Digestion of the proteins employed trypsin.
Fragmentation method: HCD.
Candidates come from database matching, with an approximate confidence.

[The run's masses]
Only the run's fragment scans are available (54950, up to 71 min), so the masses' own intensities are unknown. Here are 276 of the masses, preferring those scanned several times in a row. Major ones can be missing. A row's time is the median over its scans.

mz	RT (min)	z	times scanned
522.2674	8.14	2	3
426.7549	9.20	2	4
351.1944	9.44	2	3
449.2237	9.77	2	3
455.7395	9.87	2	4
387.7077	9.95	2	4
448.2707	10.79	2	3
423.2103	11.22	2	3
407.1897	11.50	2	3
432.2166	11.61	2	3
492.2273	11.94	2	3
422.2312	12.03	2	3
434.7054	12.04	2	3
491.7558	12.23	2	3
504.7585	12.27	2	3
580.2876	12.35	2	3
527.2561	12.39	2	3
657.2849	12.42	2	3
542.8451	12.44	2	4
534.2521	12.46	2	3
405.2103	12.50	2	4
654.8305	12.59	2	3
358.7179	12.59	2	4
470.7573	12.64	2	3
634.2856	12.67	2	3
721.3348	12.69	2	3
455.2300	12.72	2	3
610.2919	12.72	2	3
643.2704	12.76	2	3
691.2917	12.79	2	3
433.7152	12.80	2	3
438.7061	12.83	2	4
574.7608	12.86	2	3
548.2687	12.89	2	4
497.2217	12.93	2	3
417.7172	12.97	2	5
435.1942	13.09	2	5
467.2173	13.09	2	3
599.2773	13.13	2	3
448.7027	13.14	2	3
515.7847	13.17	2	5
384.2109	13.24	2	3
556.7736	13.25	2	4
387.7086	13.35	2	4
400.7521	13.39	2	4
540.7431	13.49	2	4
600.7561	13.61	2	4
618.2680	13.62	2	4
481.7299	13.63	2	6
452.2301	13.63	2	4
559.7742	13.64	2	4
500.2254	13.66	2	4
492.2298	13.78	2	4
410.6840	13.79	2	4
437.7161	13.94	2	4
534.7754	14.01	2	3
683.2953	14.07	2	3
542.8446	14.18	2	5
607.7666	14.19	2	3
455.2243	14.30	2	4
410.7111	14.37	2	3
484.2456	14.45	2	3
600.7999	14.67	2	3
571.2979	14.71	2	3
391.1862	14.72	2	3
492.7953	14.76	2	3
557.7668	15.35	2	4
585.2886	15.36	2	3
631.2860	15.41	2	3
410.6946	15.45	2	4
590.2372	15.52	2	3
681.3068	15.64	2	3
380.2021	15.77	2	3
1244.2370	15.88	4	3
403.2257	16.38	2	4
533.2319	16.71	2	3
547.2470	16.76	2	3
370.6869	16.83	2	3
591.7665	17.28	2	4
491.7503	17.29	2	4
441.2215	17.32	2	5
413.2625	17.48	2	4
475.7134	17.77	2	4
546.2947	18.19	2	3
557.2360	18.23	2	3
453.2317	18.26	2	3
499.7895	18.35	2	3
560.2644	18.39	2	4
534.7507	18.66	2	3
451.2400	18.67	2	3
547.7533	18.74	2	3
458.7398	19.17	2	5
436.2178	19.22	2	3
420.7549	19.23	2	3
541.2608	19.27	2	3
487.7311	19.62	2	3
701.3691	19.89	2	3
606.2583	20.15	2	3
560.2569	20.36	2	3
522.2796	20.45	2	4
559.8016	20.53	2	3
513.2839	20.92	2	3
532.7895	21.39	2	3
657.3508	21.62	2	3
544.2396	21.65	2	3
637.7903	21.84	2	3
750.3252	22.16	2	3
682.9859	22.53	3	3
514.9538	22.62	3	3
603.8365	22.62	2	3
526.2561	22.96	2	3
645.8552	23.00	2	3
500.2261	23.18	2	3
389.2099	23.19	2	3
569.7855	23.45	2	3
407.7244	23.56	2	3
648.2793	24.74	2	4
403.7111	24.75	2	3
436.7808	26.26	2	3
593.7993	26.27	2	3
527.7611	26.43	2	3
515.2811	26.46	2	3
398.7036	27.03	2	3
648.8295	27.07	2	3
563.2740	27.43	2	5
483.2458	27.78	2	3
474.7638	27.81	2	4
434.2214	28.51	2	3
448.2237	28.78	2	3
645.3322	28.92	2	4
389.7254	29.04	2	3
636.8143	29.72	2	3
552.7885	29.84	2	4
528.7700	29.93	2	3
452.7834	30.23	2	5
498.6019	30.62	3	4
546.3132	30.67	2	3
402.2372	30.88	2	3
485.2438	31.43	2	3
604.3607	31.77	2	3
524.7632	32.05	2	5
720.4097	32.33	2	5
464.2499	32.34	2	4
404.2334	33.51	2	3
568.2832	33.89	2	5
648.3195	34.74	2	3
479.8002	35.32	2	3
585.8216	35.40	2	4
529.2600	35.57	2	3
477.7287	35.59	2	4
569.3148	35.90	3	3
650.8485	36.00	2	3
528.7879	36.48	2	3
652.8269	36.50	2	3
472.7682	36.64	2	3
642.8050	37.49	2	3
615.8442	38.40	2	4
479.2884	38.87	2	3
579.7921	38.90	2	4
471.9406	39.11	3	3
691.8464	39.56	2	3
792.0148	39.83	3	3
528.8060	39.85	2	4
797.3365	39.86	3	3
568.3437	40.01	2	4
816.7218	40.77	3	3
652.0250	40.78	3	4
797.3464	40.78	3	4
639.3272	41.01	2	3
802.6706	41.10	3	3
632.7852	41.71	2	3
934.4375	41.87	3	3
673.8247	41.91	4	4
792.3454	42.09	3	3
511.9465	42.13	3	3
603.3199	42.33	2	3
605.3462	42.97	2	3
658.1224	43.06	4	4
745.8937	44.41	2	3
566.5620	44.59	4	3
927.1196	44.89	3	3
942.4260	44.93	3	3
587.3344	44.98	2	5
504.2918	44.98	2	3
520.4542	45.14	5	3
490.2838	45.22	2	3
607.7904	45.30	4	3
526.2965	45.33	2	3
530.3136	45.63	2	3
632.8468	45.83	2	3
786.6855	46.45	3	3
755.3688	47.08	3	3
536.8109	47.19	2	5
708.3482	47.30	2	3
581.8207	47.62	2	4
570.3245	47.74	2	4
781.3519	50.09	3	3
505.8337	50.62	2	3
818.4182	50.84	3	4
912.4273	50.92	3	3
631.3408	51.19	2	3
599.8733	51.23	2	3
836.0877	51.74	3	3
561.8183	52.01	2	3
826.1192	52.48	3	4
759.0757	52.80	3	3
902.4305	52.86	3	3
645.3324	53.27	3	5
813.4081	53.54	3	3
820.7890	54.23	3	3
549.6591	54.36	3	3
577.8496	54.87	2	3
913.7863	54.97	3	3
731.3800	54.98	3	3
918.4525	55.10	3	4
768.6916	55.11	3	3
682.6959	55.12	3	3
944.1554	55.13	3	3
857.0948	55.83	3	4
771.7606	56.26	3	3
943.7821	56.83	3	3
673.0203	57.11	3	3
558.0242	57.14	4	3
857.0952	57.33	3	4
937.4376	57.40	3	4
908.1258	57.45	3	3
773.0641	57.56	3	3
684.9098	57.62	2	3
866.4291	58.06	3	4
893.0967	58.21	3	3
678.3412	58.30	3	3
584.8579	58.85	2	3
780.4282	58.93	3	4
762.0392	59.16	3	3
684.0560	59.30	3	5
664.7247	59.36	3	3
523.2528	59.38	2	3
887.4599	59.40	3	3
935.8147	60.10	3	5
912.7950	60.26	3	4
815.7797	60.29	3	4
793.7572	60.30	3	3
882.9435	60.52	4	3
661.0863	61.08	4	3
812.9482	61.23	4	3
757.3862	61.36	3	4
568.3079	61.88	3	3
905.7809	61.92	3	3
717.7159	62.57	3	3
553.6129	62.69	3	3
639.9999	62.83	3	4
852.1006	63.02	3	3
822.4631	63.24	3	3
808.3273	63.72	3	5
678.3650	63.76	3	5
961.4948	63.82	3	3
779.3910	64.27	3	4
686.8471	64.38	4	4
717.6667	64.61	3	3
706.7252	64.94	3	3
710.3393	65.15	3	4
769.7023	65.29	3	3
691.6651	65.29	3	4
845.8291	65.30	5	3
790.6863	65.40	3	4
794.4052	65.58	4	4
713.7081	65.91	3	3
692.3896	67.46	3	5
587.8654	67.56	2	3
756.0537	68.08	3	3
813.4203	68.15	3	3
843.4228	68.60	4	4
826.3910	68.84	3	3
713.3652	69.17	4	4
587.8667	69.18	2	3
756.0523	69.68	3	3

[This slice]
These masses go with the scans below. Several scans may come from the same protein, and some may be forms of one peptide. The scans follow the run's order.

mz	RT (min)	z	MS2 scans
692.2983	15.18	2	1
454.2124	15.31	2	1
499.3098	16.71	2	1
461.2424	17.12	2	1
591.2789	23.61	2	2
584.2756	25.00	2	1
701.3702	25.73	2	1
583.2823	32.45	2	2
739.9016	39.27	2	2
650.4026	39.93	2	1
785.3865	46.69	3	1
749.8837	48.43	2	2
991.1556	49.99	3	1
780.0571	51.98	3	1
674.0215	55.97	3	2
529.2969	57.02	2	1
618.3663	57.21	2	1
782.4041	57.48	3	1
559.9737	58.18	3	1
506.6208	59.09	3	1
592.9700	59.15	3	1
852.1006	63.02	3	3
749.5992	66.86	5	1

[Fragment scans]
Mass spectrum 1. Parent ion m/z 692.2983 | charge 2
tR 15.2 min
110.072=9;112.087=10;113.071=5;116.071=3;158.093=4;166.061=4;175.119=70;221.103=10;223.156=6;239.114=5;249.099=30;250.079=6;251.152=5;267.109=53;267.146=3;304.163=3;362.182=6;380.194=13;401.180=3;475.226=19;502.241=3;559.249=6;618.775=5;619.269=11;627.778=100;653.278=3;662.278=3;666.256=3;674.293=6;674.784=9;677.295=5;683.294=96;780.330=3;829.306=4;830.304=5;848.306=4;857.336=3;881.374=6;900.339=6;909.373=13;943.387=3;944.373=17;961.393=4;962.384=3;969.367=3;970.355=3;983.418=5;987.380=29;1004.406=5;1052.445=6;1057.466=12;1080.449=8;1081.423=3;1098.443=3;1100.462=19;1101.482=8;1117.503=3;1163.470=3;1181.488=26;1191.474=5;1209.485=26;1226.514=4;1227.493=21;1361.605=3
Hits:
- EHISAYGEGNER + a sodium ion in place of a proton (+21.982 Da) (site open) (90%)
Marked peaks:
y1 +R	175.119
y2 +E	304.163
y4 +GN	475.226
y9	1004.406
y10(2+) +I	559.249
y11(2+) +H	627.778
b2 +EH	267.109
b3 +I	380.194
b8	909.373
b11 +GNE	1209.485
y1-17	158.093
y3-17	401.180
y7-17	829.306
y8-17	900.339
y9-17	987.380
y10-17	1100.462
y11-18(2+)	618.775
y11-17(2+)	619.269
b2-18	249.099
b3-18	362.182
b11-18	1191.474
a2	239.114
a8	881.374
a11	1181.488
precursor-18(2+)	683.294
internal-HI-28	223.156
internal-HI	251.152
imm(H)	110.072
imm(R-17)	112.087

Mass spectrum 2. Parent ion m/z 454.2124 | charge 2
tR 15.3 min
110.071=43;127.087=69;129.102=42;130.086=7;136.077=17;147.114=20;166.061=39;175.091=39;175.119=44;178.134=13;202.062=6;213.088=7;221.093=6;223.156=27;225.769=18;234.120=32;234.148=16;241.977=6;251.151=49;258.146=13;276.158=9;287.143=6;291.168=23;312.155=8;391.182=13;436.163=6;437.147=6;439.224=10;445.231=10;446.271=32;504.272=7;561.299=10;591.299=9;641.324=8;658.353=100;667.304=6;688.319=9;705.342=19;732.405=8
Hits:
- AMNSLDEK (99%)
Marked peaks:
y1 +K	147.114
y2 +E	276.158
y3 +D	391.182
y4 +L	504.272
y5 +S	591.299
y6 +N	705.342
y1-18	129.102
y1-17	130.086
y2-18	258.146
y5-18(2+)	287.143
y6-17	688.319
a2	175.091

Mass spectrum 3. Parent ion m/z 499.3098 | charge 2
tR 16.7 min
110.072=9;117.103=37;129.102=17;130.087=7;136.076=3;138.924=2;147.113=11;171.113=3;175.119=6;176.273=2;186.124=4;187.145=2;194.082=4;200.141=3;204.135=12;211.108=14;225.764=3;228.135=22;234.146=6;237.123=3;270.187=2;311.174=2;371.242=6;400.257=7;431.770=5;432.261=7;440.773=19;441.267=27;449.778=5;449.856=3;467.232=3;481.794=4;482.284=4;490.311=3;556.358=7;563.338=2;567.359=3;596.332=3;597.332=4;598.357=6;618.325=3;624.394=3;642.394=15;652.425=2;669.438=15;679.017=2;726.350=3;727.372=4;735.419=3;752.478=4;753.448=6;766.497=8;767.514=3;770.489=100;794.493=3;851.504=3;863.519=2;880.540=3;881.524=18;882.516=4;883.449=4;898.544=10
Hits:
- VQTIRPVGK (99%)
Marked peaks:
y1 +K	147.113
y2 +G	204.135
y4 +PV	400.257
y5 +R	556.358
y6 +I	669.438
y7 +T	770.489
y8 +Q	898.544
y8(2+)	449.778
b2 +VQ	228.135
b7	794.493
b8 +G	851.504
y1-18	129.102
y1-17	130.087
y2-18	186.124
y7-18	752.478
y8-18	880.540
y8-17	881.524
y8-18(2+)	440.773
y8-17(2+)	441.267
b2-17	211.108
b3-18	311.174
a2	200.141
a7	766.497
precursor-18(2+)	490.311
internal-TIR	371.242

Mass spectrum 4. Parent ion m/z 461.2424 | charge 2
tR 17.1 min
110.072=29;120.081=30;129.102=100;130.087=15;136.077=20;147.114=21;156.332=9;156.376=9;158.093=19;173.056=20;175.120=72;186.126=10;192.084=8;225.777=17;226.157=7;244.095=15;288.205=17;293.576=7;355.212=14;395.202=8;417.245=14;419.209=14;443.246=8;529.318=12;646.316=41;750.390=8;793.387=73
Hits:
- KFNDEIR (98%)
Marked peaks:
y1 +R	175.120
y2 +I	288.205
y3 +E	417.245
y5 +ND	646.316
y6 +F	793.387
y1-17	158.093
imm(F)	120.081

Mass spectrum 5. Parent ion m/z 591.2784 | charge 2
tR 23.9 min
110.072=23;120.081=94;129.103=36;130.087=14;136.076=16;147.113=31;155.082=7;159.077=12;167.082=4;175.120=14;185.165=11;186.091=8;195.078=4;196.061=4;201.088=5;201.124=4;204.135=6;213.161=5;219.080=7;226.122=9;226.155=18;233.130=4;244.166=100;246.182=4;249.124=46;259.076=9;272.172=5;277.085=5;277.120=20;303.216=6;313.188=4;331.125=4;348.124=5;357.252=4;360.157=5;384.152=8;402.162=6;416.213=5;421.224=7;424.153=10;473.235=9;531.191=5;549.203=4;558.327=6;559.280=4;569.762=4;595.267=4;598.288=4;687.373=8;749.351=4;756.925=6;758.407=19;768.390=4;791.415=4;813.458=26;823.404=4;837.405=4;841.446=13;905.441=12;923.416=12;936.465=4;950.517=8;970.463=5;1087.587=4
Hits:
- FEM(+15.99)AENSIPK (99%)
Marked peaks:
y1 +K	147.113
y2 +P	244.166
y3 +I	357.252
y5 +NS	558.327
y6 +E	687.373
y7 +A	758.407
y8 +M(+15.99)	905.441
b2 +FE	277.120
b3 +M(+15.99)	424.153
y1-18	129.103
y1-17	130.087
y2-18	226.155
y8-64	841.446
b3-64	360.157
a2	249.124
precursor-64(2+)	559.280
internal-AE	201.088
internal-SI	201.124
internal-M(+15.99)A	219.080
internal-EM(+15.99)-18	259.076
internal-EM(+15.99)	277.085
internal-ENS	331.125
internal-EM(+15.99)A	348.124
internal-AENS	402.162
imm(F)	120.081

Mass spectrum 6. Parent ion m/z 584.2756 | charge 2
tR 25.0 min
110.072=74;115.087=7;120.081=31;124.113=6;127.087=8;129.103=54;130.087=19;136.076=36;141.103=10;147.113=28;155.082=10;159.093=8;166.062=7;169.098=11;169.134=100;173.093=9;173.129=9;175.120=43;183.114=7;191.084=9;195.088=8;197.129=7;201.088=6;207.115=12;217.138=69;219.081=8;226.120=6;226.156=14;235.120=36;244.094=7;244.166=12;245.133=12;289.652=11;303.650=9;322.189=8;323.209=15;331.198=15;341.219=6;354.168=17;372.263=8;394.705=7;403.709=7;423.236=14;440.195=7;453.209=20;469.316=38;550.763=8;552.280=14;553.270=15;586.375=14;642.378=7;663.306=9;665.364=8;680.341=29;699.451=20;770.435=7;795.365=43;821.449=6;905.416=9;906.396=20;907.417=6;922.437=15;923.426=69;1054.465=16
Hits:
- LMQDQETFR (99%)
Marked peaks:
y1 +R	175.120
y2 +F	322.189
y3 +T	423.236
y4 +E	552.280
y5 +Q	680.341
y6 +D	795.365
y7 +Q	923.426
y8 +M	1054.465
b2 +LM	245.133
y5-17	663.306
y7-18	905.416
y7-17	906.396
y7-18(2+)	453.209
a2	217.138
imm(F)	120.081

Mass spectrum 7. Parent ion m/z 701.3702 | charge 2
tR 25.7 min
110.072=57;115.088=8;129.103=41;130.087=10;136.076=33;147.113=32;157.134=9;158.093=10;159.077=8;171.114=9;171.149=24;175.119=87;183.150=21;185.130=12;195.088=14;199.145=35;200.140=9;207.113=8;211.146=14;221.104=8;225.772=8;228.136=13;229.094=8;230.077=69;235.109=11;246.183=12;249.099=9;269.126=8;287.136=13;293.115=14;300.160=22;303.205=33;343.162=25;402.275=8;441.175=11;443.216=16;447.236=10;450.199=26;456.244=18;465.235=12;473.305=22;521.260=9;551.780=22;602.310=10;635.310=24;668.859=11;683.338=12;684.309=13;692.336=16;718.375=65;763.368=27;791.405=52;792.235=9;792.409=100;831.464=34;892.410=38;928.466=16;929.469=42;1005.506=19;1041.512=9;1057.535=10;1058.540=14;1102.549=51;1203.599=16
Hits:
- VVTPLEQSTGGGTR (99%)
Marked peaks:
y1 +R	175.119
y5	447.236
y7 +ST	635.310
y8 +Q	763.368
y9 +E	892.410
y10 +L	1005.506
y11 +P	1102.549
y11(2+)	551.780
y12 +T	1203.599
y12(2+)	602.310
b2 +VV	199.145
y1-17	158.093
a2	171.149

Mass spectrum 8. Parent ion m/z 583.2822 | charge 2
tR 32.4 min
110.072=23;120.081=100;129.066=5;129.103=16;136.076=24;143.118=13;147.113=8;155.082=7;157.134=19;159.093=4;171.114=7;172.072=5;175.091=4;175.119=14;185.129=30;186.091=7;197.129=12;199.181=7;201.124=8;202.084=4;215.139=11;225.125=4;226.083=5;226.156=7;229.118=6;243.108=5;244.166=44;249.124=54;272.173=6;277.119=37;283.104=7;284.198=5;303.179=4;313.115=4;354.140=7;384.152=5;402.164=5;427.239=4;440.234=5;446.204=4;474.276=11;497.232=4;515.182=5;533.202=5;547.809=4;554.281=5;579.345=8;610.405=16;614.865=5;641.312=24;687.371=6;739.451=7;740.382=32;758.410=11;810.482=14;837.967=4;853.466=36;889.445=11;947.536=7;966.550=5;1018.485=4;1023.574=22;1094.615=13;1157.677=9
Relative to scan 5, this peptide measures about 15.99 Da lighter. The peaks in common include that scan's b2, y1, y2, y6 and y7. Moved by the same mass: that scan's y8 to 889.445.
Hits:
- FEMAENSIPK (99%)
Marked peaks:
y1 +K	147.113
y2 +P	244.166
y6	687.371
y7 +A	758.410
y8 +M	889.445
y9 +E	1018.485
b2 +FE	277.119
y1-18	129.103
y2-18	226.156
a2	249.124
internal-AENS	402.164
imm(F)	120.081
Probable co-eluting peptide: LAVENGAAGIIVSNHGAR, charge 3, m/z 583.65; its peaks: y1 175.119, b2 185.129, b3 284.198, y3 303.179, y5 554.281, y6 641.312, y7 740.382, y8 853.466, y9 966.550, y10 1023.574, y11 1094.615

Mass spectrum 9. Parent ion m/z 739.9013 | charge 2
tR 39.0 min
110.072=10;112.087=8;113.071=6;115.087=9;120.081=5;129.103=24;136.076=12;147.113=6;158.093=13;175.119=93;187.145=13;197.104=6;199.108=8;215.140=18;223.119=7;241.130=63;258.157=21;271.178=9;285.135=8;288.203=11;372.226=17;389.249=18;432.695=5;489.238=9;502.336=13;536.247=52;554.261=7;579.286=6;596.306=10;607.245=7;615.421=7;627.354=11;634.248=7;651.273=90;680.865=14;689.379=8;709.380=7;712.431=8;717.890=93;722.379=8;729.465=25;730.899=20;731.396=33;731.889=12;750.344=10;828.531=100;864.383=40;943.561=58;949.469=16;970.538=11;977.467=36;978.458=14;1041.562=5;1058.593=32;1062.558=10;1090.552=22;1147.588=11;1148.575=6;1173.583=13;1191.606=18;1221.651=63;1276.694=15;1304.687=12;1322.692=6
Hits:
- TRYDDVNLITIR (99%)
Marked peaks:
y1 +R	175.119
y2 +I	288.203
y3 +T	389.249
y4 +I	502.336
y5 +L	615.421
y6 +N	729.465
y7 +V	828.531
y8 +D	943.561
y9 +D	1058.593
y10 +Y	1221.651
y11(2+) +R	689.379
b2 +TR	258.157
b4 +YD	536.247
b5 +D	651.273
b6 +V	750.344
b7 +N	864.383
b7(2+)	432.695
b8 +L	977.467
b8(2+)	489.238
b9 +I	1090.552
b10 +T	1191.606
b10(2+)	596.306
b11 +I	1304.687
y1-17	158.093
y2-17	271.178
y3-17	372.226
y6-17	712.431
y9-17	1041.562
y11-17(2+)	680.865
b2-17	241.130
b5-17	634.248
b10-18	1173.583
a8	949.469
a9	1062.558
a11	1276.694
precursor-18(2+)	730.899
precursor-17(2+)	731.396
internal-IT-28	187.145
internal-IT	215.140
imm(R-17)	112.087
imm(Y)	136.076

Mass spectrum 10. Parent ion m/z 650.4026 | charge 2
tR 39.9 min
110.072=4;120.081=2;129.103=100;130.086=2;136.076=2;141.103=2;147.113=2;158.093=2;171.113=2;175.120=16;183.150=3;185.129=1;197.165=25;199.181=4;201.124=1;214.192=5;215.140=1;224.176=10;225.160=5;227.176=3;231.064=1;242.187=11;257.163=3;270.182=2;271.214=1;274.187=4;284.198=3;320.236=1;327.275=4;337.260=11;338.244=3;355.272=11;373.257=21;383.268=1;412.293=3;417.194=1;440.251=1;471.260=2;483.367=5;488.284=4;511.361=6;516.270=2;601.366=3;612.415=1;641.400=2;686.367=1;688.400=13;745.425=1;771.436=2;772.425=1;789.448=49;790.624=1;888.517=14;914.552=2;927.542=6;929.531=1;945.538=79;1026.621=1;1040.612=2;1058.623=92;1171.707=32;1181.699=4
Hits:
- KLLGVTSLDVVR (99%)
Marked peaks:
y1 +R	175.120
y2 +V	274.187
y3 +V	373.257
y4 +D	488.284
y5 +L	601.366
y6 +S	688.400
y7 +T	789.448
y8 +V	888.517
y9 +G	945.538
y10 +L	1058.623
y11 +L	1171.707
b2 +KL	242.187
b3 +L	355.272
b4 +G	412.293
b5 +V	511.361
b6 +T	612.415
b10	1026.621
y1-17	158.093
y2-17	257.163
y4-17	471.260
y7-18	771.436
y7-17	772.425
y10-18	1040.612
b2-18	224.176
b2-17	225.160
b3-18	337.260
b3-17	338.244
a2	214.192
a3	327.275
a5	483.367
precursor-18(2+)	641.400
internal-LG	171.113
internal-LL-28	199.181
internal-VT	201.124
internal-LL	227.176
internal-LGV	270.182
internal-LLG	284.198
internal-LLGV	383.268

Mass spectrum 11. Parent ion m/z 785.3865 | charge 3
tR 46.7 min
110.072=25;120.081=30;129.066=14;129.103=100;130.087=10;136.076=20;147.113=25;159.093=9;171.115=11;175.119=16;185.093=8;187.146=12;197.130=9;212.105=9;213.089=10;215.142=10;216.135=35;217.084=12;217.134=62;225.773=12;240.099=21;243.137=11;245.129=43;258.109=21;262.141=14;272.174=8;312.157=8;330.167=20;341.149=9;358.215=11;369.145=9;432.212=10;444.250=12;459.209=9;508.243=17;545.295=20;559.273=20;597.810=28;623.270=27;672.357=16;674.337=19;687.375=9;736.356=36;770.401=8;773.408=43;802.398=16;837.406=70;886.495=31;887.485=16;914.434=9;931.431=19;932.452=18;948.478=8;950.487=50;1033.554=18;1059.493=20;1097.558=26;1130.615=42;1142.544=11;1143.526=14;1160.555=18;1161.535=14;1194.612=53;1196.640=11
Hits:
- SKSELEQEQTPFLTLDM(+15.99)VDK (99%)
Marked peaks:
y1 +K	147.113
y2 +D	262.141
y4 +M(+15.99)V	508.243
y5 +D	623.270
y6 +L	736.356
y7 +T	837.406
y8 +L	950.487
y9 +F	1097.558
y10 +P	1194.612
y10(2+)	597.810
b2 +SK	216.135
b4 +SE	432.212
b5 +L	545.295
b6 +E	674.337
b7 +Q	802.398
b8 +E	931.431
b9 +Q	1059.493
b10 +T	1160.555
y1-18	129.103
y1-17	130.087
y4-64	444.250
y5-64	559.273
y6-64	672.357
y7-64	773.408
y8-64	886.495
y9-64	1033.554
y10-64	1130.615
b10-18	1142.544
b10-17	1143.526
internal-LT-28	187.146
internal-LT-18	197.130
internal-LT	215.142
internal-SE	217.084
internal-PF-28	217.134
internal-EQ-18	240.099
internal-EL	243.137
internal-PF	245.129
internal-EQ	258.109
internal-SEL-18	312.157
internal-SEL	330.167
internal-PFL	358.215
internal-SELE	459.209
internal-PFLTLD	687.375
imm(F)	120.081

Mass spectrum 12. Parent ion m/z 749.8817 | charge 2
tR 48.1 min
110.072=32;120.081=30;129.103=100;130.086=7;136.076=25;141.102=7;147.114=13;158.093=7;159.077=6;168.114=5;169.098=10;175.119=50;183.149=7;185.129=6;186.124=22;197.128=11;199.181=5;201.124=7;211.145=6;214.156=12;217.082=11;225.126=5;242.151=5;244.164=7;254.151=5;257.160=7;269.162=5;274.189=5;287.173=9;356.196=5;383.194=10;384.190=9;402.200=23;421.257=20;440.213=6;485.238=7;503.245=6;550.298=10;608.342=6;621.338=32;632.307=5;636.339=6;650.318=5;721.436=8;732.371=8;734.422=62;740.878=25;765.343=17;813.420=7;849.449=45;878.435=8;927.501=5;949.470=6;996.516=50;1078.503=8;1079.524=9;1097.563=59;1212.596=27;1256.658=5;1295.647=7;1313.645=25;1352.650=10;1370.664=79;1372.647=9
Hits:
- KGTDTFDIAEFVR (99%)
Marked peaks:
y1 +R	175.119
y2 +V	274.189
y3 +F	421.257
y4 +E	550.298
y5 +A	621.338
y6 +I	734.422
y7 +D	849.449
y8 +F	996.516
y9 +T	1097.563
y10 +D	1212.596
y11 +T	1313.645
y12 +G	1370.664
b2 +KG	186.124
b3 +T	287.173
b4 +D	402.200
b5 +T	503.245
b6 +F	650.318
b7 +D	765.343
b8 +I	878.435
b9 +A	949.470
b10 +E	1078.503
y1-17	158.093
y2-17	257.160
y12-18	1352.650
b2-18	168.114
b2-17	169.098
b3-18	269.162
b4-18	384.190
b5-18	485.238
b6-18	632.307
precursor-18(2+)	740.878
internal-GT	159.077
internal-IA	185.129
internal-TD	217.082
imm(F)	120.081

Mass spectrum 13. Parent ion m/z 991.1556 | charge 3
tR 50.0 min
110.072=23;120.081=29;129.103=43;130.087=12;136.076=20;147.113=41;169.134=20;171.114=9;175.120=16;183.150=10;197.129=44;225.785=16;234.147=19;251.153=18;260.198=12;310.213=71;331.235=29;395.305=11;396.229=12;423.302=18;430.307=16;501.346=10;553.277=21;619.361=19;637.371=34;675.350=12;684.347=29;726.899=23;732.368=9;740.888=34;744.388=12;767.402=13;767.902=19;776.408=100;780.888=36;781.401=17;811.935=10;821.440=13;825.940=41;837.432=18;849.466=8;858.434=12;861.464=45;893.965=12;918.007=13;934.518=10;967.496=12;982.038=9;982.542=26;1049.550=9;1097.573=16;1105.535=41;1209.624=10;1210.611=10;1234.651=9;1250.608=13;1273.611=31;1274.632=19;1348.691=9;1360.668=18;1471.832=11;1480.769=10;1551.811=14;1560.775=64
Hits:
- HITATLPQADSDITFSPAPSGSDLESVSK (90%)
Marked peaks:
y1 +K	147.113
y2 +S	234.147
y11	1105.535
y11(2+)	553.277
y14 +SPA	1360.668
b2 +HI	251.153
b6	637.371
b12	1250.608
y1-18	129.103
y1-17	130.087
b6-18	619.361
imm(H)	110.072
imm(F)	120.081

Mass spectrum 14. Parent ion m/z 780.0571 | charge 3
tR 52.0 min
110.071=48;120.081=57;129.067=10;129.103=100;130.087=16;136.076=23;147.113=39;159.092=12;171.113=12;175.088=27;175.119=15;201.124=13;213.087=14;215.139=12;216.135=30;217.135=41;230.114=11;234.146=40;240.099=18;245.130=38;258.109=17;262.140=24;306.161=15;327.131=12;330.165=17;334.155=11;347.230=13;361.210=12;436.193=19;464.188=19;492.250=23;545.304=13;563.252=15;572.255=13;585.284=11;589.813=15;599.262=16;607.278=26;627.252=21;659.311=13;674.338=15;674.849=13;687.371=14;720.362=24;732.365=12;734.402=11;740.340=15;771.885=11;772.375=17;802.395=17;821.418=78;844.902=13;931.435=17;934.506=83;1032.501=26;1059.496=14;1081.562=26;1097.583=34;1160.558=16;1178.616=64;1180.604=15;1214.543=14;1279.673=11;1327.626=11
Relative to scan 11, this peptide measures about 15.99 Da lighter. Recurring here: that scan's b2, b6, b7, b8, b9, b10, y1 and y2. Moved by the same mass: scan 11's y4 to 492.250, y5 to 607.278, y6 to 720.362, y7 to 821.418, y9 to 1081.562.
Hits:
- SKSELEQEQTPFLTLDMVDK (99%)
Marked peaks:
y1 +K	147.113
y2 +D	262.140
y3 +V	361.210
y4 +M	492.250
y5 +D	607.278
y6 +L	720.362
y7 +T	821.418
y9 +FL	1081.562
y10 +P	1178.616
y10(2+)	589.813
y11 +T	1279.673
b2 +SK	216.135
b6	674.338
b7 +Q	802.395
b8 +E	931.435
b9 +Q	1059.496
b10 +T	1160.558
y1-18	129.103
y1-17	130.087
internal-LT	215.139
internal-PF-28	217.135
internal-QT	230.114
internal-EQ-18	240.099
internal-PF	245.130
internal-EQ	258.109
internal-SEL	330.165
internal-PFLTLD	687.371
imm(F)	120.081

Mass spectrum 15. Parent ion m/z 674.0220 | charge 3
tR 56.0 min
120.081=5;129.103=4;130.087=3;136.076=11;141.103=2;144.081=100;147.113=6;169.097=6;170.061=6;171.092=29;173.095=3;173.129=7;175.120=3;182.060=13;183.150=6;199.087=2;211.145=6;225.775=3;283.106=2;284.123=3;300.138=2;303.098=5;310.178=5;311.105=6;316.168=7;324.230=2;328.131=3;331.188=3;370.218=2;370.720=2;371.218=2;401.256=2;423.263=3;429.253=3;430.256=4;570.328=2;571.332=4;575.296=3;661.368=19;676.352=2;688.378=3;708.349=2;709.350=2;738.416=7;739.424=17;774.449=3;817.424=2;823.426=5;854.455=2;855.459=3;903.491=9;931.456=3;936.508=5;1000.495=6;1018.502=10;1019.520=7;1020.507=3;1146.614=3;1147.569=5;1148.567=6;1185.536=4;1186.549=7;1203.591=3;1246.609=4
Hits:
- RPSSFLEGGSVEIPEFLR (99%)
Marked peaks:
y1 +R	175.120
y5	661.368
y5(2+)	331.188
y6 +I	774.449
y7 +E	903.491
y10 +GSV	1146.614
b5	575.296
b6 +L	688.378
b7 +E	817.424
b9 +GG	931.456
b10 +S	1018.502
b12 +VE	1246.609
b10-18	1000.495
imm(F)	120.081

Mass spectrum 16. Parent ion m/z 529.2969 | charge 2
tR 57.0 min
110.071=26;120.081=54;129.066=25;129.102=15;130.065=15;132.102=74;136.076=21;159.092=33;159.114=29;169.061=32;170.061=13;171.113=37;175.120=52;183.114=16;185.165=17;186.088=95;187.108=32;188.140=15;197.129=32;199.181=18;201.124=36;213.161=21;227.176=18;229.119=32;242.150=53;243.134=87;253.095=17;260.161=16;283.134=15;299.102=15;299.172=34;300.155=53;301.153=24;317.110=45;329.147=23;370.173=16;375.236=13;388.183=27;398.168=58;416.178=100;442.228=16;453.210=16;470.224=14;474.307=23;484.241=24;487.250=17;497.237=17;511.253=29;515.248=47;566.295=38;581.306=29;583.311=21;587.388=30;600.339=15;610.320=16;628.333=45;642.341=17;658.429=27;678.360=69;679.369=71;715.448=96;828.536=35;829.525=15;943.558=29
Hits:
- VSGGDVILGQI (98%)
Marked peaks:
y1 +I	132.102
y2 +Q	260.161
b2 +VS	187.108
b4 +GG	301.153
b5 +D	416.178
b6 +V	515.248
b7 +I	628.333
y2-18	242.150
y2-17	243.134
y3-18	299.172
y3-17	300.155
b5-18	398.168
b6-18	497.237
b7-18	610.320
a2	159.114
a5	388.183
a6	487.250
a7	600.339
internal-SGGD	317.110
internal-GGDV	329.147
Probable co-eluting peptide: DHSLLLILPSGVYR, charge 3, m/z 528.30; its peaks: y1 175.120, b2 253.095, b4 453.210, b5 566.295, y5 581.306, y6 678.360

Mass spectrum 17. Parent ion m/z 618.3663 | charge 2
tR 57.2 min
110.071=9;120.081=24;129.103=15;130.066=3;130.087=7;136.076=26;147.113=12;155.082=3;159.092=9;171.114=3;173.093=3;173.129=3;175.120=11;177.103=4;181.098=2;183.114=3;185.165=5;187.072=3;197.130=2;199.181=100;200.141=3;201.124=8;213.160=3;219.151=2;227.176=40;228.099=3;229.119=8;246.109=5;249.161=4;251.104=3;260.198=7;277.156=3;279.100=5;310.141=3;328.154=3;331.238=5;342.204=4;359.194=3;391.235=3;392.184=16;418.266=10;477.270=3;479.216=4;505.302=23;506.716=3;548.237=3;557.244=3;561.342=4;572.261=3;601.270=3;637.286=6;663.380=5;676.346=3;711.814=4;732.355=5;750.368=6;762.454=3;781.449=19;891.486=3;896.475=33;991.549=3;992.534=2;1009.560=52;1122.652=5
Hits:
- IIIDYISSALK (99%)
Marked peaks:
y1 +K	147.113
y2 +L	260.198
y3 +A	331.238
y4 +S	418.266
y5 +S	505.302
y7 +YI	781.449
y8 +D	896.475
y9 +I	1009.560
y10 +I	1122.652
b2 +II	227.176
y1-18	129.103
y1-17	130.087
y9-18	991.549
y9-17	992.534
a2	199.181
internal-IS-28	173.129
internal-IS-18	183.114
internal-IS	201.124
internal-SSA-18	228.099
internal-ID	229.119
internal-SSA	246.109
internal-YI-28	249.161
internal-DY-28	251.104
internal-YI	277.156
internal-DY	279.100
internal-IID	342.204
internal-ISSA	359.194
internal-IDY	392.184
internal-DYIS	479.216
imm(Y)	136.076

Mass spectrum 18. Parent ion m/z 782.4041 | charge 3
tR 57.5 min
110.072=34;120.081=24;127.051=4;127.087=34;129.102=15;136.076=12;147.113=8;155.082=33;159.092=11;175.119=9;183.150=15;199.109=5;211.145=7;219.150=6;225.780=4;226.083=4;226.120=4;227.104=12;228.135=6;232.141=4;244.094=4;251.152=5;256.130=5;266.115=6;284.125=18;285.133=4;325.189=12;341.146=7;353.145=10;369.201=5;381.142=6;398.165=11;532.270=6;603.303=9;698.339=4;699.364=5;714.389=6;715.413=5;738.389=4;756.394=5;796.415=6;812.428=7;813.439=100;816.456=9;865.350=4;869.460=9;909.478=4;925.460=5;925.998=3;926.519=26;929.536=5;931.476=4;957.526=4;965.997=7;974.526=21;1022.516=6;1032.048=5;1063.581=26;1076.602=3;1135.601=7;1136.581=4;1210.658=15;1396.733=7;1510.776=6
Hits:
- GPENPINLNWFHLPIAYHGR (99%)
Marked peaks:
y1 +R	175.119
y2 +G	232.141
y3 +H	369.201
y4 +Y	532.270
y5 +A	603.303
y7 +PI	813.439
y8 +L	926.519
y9 +H	1063.581
y10 +F	1210.658
y11 +W	1396.733
y12 +N	1510.776
y13(2+) +L	812.428
y14(2+) +N	869.460
y15(2+) +I	925.998
y16(2+) +P	974.526
b2 +GP	155.082
b3 +E	284.125
b4 +N	398.165
y6-17	699.364
y7-17	796.415
b3-18	266.115
b4-17	381.142
b9-18	931.476
a2	127.087
a3	256.130
internal-PI-28	183.150
internal-PE-28	199.109
internal-PI	211.145
internal-EN-18	226.083
internal-PE	227.104
internal-IN	228.135
internal-EN	244.094
internal-HL	251.152
internal-NPI	325.189
internal-PEN	341.146
imm(H)	110.072
imm(F)	120.081
imm(Y)	136.076
imm(W)	159.092

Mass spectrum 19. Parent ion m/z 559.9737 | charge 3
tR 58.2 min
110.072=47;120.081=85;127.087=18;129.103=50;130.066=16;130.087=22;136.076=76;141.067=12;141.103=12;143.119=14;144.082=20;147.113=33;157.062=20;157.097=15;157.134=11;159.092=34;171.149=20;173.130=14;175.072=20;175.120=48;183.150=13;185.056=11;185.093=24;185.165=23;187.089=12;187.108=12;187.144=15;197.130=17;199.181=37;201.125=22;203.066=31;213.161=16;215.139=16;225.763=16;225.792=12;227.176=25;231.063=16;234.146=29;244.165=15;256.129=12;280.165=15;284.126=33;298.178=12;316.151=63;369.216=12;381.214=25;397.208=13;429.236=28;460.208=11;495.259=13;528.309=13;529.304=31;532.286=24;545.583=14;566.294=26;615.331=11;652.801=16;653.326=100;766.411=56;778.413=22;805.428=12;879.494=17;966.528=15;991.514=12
Hits:
- SDIIVSPSILSANFSK (99%)
Marked peaks:
y1 +K	147.113
y2 +S	234.146
y3 +F	381.214
y4 +N	495.259
y5 +A	566.294
y6 +S	653.326
y7 +L	766.411
y8 +I	879.494
y9 +S	966.528
b2 +SD	203.066
b3 +I	316.151
b4 +I	429.236
b5 +V	528.309
b6 +S	615.331
y1-18	129.103
y1-17	130.087
b2-18	185.056
a2	175.072
internal-SP-28	157.097
internal-SI-28	173.130
internal-SP	185.093
internal-IV-28	185.165
internal-VS	187.108
internal-II-28	199.181
internal-SI	201.125
internal-IV	213.161
internal-II	227.176
internal-PSI-18	280.165
internal-PSI	298.178
imm(F)	120.081

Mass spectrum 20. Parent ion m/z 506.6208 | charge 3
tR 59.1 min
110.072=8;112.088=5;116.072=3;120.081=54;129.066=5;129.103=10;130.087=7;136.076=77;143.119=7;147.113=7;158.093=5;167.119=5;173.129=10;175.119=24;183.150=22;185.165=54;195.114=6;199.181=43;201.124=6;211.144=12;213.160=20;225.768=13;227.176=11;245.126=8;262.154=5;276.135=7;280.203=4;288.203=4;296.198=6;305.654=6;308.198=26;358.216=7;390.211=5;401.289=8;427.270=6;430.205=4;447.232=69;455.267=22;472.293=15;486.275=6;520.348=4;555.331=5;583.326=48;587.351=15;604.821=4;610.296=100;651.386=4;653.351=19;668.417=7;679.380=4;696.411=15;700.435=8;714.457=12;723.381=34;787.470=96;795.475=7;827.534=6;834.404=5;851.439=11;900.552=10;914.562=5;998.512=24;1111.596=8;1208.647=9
Hits:
- VLPPIFQIYGQSR (99%)
Marked peaks:
y1 +R	175.119
y2 +S	262.154
y3 +Q	390.211
y4 +G	447.232
y5 +Y	610.296
y5(2+)	305.654
y6 +I	723.381
y7 +Q	851.439
y8 +F	998.512
y9 +I	1111.596
y10 +P	1208.647
y10(2+)	604.821
y11(2+) +P	653.351
b2 +VL	213.160
b5 +PPI	520.348
b7 +FQ	795.475
y1-17	158.093
y2-17	245.126
y4-17	430.205
y7-17	834.404
a2	185.165
internal-PP-28	167.119
internal-LP-28	183.150
internal-PP	195.114
internal-LP	211.144
internal-FQ	276.135
internal-LPP	308.198
internal-PIF	358.216
internal-PPIF	455.267
internal-PIFQ	486.275
internal-PPIFQ	583.326
internal-PPIFQI	696.411
imm(R-17)	112.088
imm(F)	120.081
imm(Y)	136.076

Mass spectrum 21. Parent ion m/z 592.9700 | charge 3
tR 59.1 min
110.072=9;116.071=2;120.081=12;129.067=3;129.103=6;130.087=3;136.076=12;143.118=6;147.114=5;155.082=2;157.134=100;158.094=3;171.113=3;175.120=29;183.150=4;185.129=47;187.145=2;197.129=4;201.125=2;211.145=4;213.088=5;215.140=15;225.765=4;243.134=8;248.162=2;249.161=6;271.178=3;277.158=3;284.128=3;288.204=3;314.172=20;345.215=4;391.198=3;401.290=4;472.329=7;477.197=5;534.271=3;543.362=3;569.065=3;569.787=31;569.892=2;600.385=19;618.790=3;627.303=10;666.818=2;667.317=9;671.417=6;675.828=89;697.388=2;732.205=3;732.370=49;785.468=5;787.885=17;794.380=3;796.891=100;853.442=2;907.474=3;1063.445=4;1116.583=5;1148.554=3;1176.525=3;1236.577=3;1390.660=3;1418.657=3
Hits:
- AIELPDAMENAGAALIR plus a sodium ion in place of a proton (+21.982 Da), site not determined (90%)
Marked peaks:
y1 +R	175.120
y2 +I	288.204
y3 +L	401.290
y4 +A	472.329
y5 +A	543.362
y6 +G	600.385
y7 +A	671.417
y8 +N	785.468
y10(2+) +ME(+21.98)	534.271
y11(2+) +A	569.787
y12(2+) +D	627.303
y13(2+) +P	675.828
y14(2+) +L	732.370
y15(2+) +E	796.891
y16(2+) +I	853.442
b2 +AI	185.129
b3 +E	314.172
y1-17	158.094
y2-17	271.178
y12-17	1236.577
y12-17(2+)	618.790
y13-18(2+)	666.818
y13-17(2+)	667.317
y15-18(2+)	787.885
a2	157.134
internal-AG	129.067
internal-LP-28	183.150
internal-LP	211.145
internal-PD	213.088
internal-IE-28	215.140
internal-IE	243.134
internal-PDA	284.128

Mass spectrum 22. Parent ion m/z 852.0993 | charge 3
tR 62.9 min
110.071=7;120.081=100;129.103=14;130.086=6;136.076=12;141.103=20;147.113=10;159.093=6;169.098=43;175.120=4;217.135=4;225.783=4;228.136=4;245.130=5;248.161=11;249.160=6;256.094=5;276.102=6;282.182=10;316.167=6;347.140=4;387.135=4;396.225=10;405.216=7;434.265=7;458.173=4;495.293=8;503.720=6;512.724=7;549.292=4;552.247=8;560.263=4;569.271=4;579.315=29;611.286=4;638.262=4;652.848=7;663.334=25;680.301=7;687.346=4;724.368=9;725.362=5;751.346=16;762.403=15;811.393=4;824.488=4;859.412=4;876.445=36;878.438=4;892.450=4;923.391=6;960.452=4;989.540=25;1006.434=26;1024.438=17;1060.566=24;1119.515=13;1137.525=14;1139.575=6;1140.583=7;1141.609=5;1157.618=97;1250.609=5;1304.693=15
Hits:
- LYQM(+15.99)QAN(+0.98)GTLLFPAINVNDSVTK (95%)
Marked peaks:
y1 +K	147.113
y2 +T	248.161
y4 +SV	434.265
y5 +D	549.292
y6 +N	663.334
y7 +V	762.403
y8 +N	876.445
y9 +I	989.540
y10 +A	1060.566
y11 +P	1157.618
y11(2+)	579.315
y12 +F	1304.693
y12(2+)	652.848
y21(2+)	1139.575
b3 +LYQ	405.216
b4 +M(+15.99)	552.247
b5 +Q	680.301
b6 +A	751.346
b8 +N(+0.98)G	923.391
b9 +T	1024.438
b10 +L	1137.525
b11 +L	1250.609
y1-18	129.103
y1-17	130.086
y8-17	859.412
y11-17	1140.583
b6-64	687.346
b9-18	1006.434
b10-18	1119.515
a2	249.160
internal-PA-28	141.103
internal-PA	169.098
internal-FP-28	217.135
internal-IN	228.136
internal-FP	245.130
internal-QM(+15.99)	276.102
internal-PAI	282.182
internal-FPA	316.167
internal-M(+15.99)QA	347.140
internal-PAIN	396.225
internal-PAINV	495.293
imm(F)	120.081
imm(Y)	136.076

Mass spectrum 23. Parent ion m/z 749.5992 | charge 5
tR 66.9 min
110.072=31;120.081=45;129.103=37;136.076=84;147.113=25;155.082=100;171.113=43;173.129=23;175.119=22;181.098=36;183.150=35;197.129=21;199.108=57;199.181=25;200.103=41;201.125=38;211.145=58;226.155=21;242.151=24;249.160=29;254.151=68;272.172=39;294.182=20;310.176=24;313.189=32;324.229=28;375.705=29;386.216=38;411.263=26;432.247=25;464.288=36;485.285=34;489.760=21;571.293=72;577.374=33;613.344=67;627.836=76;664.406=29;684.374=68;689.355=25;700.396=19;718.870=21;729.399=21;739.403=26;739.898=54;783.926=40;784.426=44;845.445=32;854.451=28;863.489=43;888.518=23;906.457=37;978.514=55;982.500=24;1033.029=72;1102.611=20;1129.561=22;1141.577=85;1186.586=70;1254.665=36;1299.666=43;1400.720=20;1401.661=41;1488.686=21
Hits:
- PGVPLISPPPHHDIYSIEDLAQLIYDLHQVNPR (99%)
Marked peaks:
y1 +R	175.119
y2 +P	272.172
y3 +N	386.216
y4 +V	485.285
y5 +Q	613.344
y6(2+) +H	375.705
y7 +L	863.489
y7(2+)	432.247
y8 +D	978.514
y8(2+)	489.760
y9 +Y	1141.577
y9(2+)	571.293
y10 +I	1254.665
y10(2+)	627.836
y11(2+) +L	684.374
y13(2+) +AQ	783.926
b2 +PG	155.082
b3 +V	254.151
b5 +PL	464.288
b6 +I	577.374
b7 +S	664.406
b14(2+)	729.399
b16(2+) +YS	854.451
b19(2+) +IED	1033.029
y12-18(2+)	739.403
y12-17(2+)	739.898
b16-18(2+)	845.445
a3	226.155
internal-IS-28	173.129
internal-PL-28	183.150
internal-VP	197.129
internal-AQ	200.103
internal-IS	201.125
internal-PL	211.145
internal-QL	242.151
internal-LAQ	313.189
internal-PLI	324.229
internal-PLIS	411.263
imm(H)	110.072
imm(Y)	136.076
y13(2+) iso1	784.426

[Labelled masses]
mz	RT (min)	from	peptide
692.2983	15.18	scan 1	EHISAYGEGNER plus a sodium ion in place of a proton (+21.982 Da), site not determined
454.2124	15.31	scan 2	AMNSLDEK
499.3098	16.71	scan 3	VQTIRPVGK
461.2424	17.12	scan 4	KFNDEIR
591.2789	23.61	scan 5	FEM(+15.99)AENSIPK
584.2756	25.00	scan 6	LMQDQETFR
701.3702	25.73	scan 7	VVTPLEQSTGGGTR
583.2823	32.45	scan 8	FEMAENSIPK
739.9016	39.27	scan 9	TRYDDVNLITIR
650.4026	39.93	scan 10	KLLGVTSLDVVR
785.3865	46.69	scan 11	SKSELEQEQTPFLTLDM(+15.99)VDK
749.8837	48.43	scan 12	KGTDTFDIAEFVR
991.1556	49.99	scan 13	HITATLPQADSDITFSPAPSGSDLESVSK
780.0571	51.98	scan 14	SKSELEQEQTPFLTLDMVDK
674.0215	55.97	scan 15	RPSSFLEGGSVEIPEFLR
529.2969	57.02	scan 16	VSGGDVILGQI
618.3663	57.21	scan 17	IIIDYISSALK
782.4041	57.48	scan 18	GPENPINLNWFHLPIAYHGR
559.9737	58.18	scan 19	SDIIVSPSILSANFSK
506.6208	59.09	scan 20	VLPPIFQIYGQSR
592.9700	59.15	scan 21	AIELPDAMENAGAALIR plus a sodium ion in place of a proton (+21.982 Da), site not determined
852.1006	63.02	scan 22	LYQM(+15.99)QAN(+0.98)GTLLFPAINVNDSVTK
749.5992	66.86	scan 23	PGVPLISPPPHHDIYSIEDLAQLIYDLHQVNPR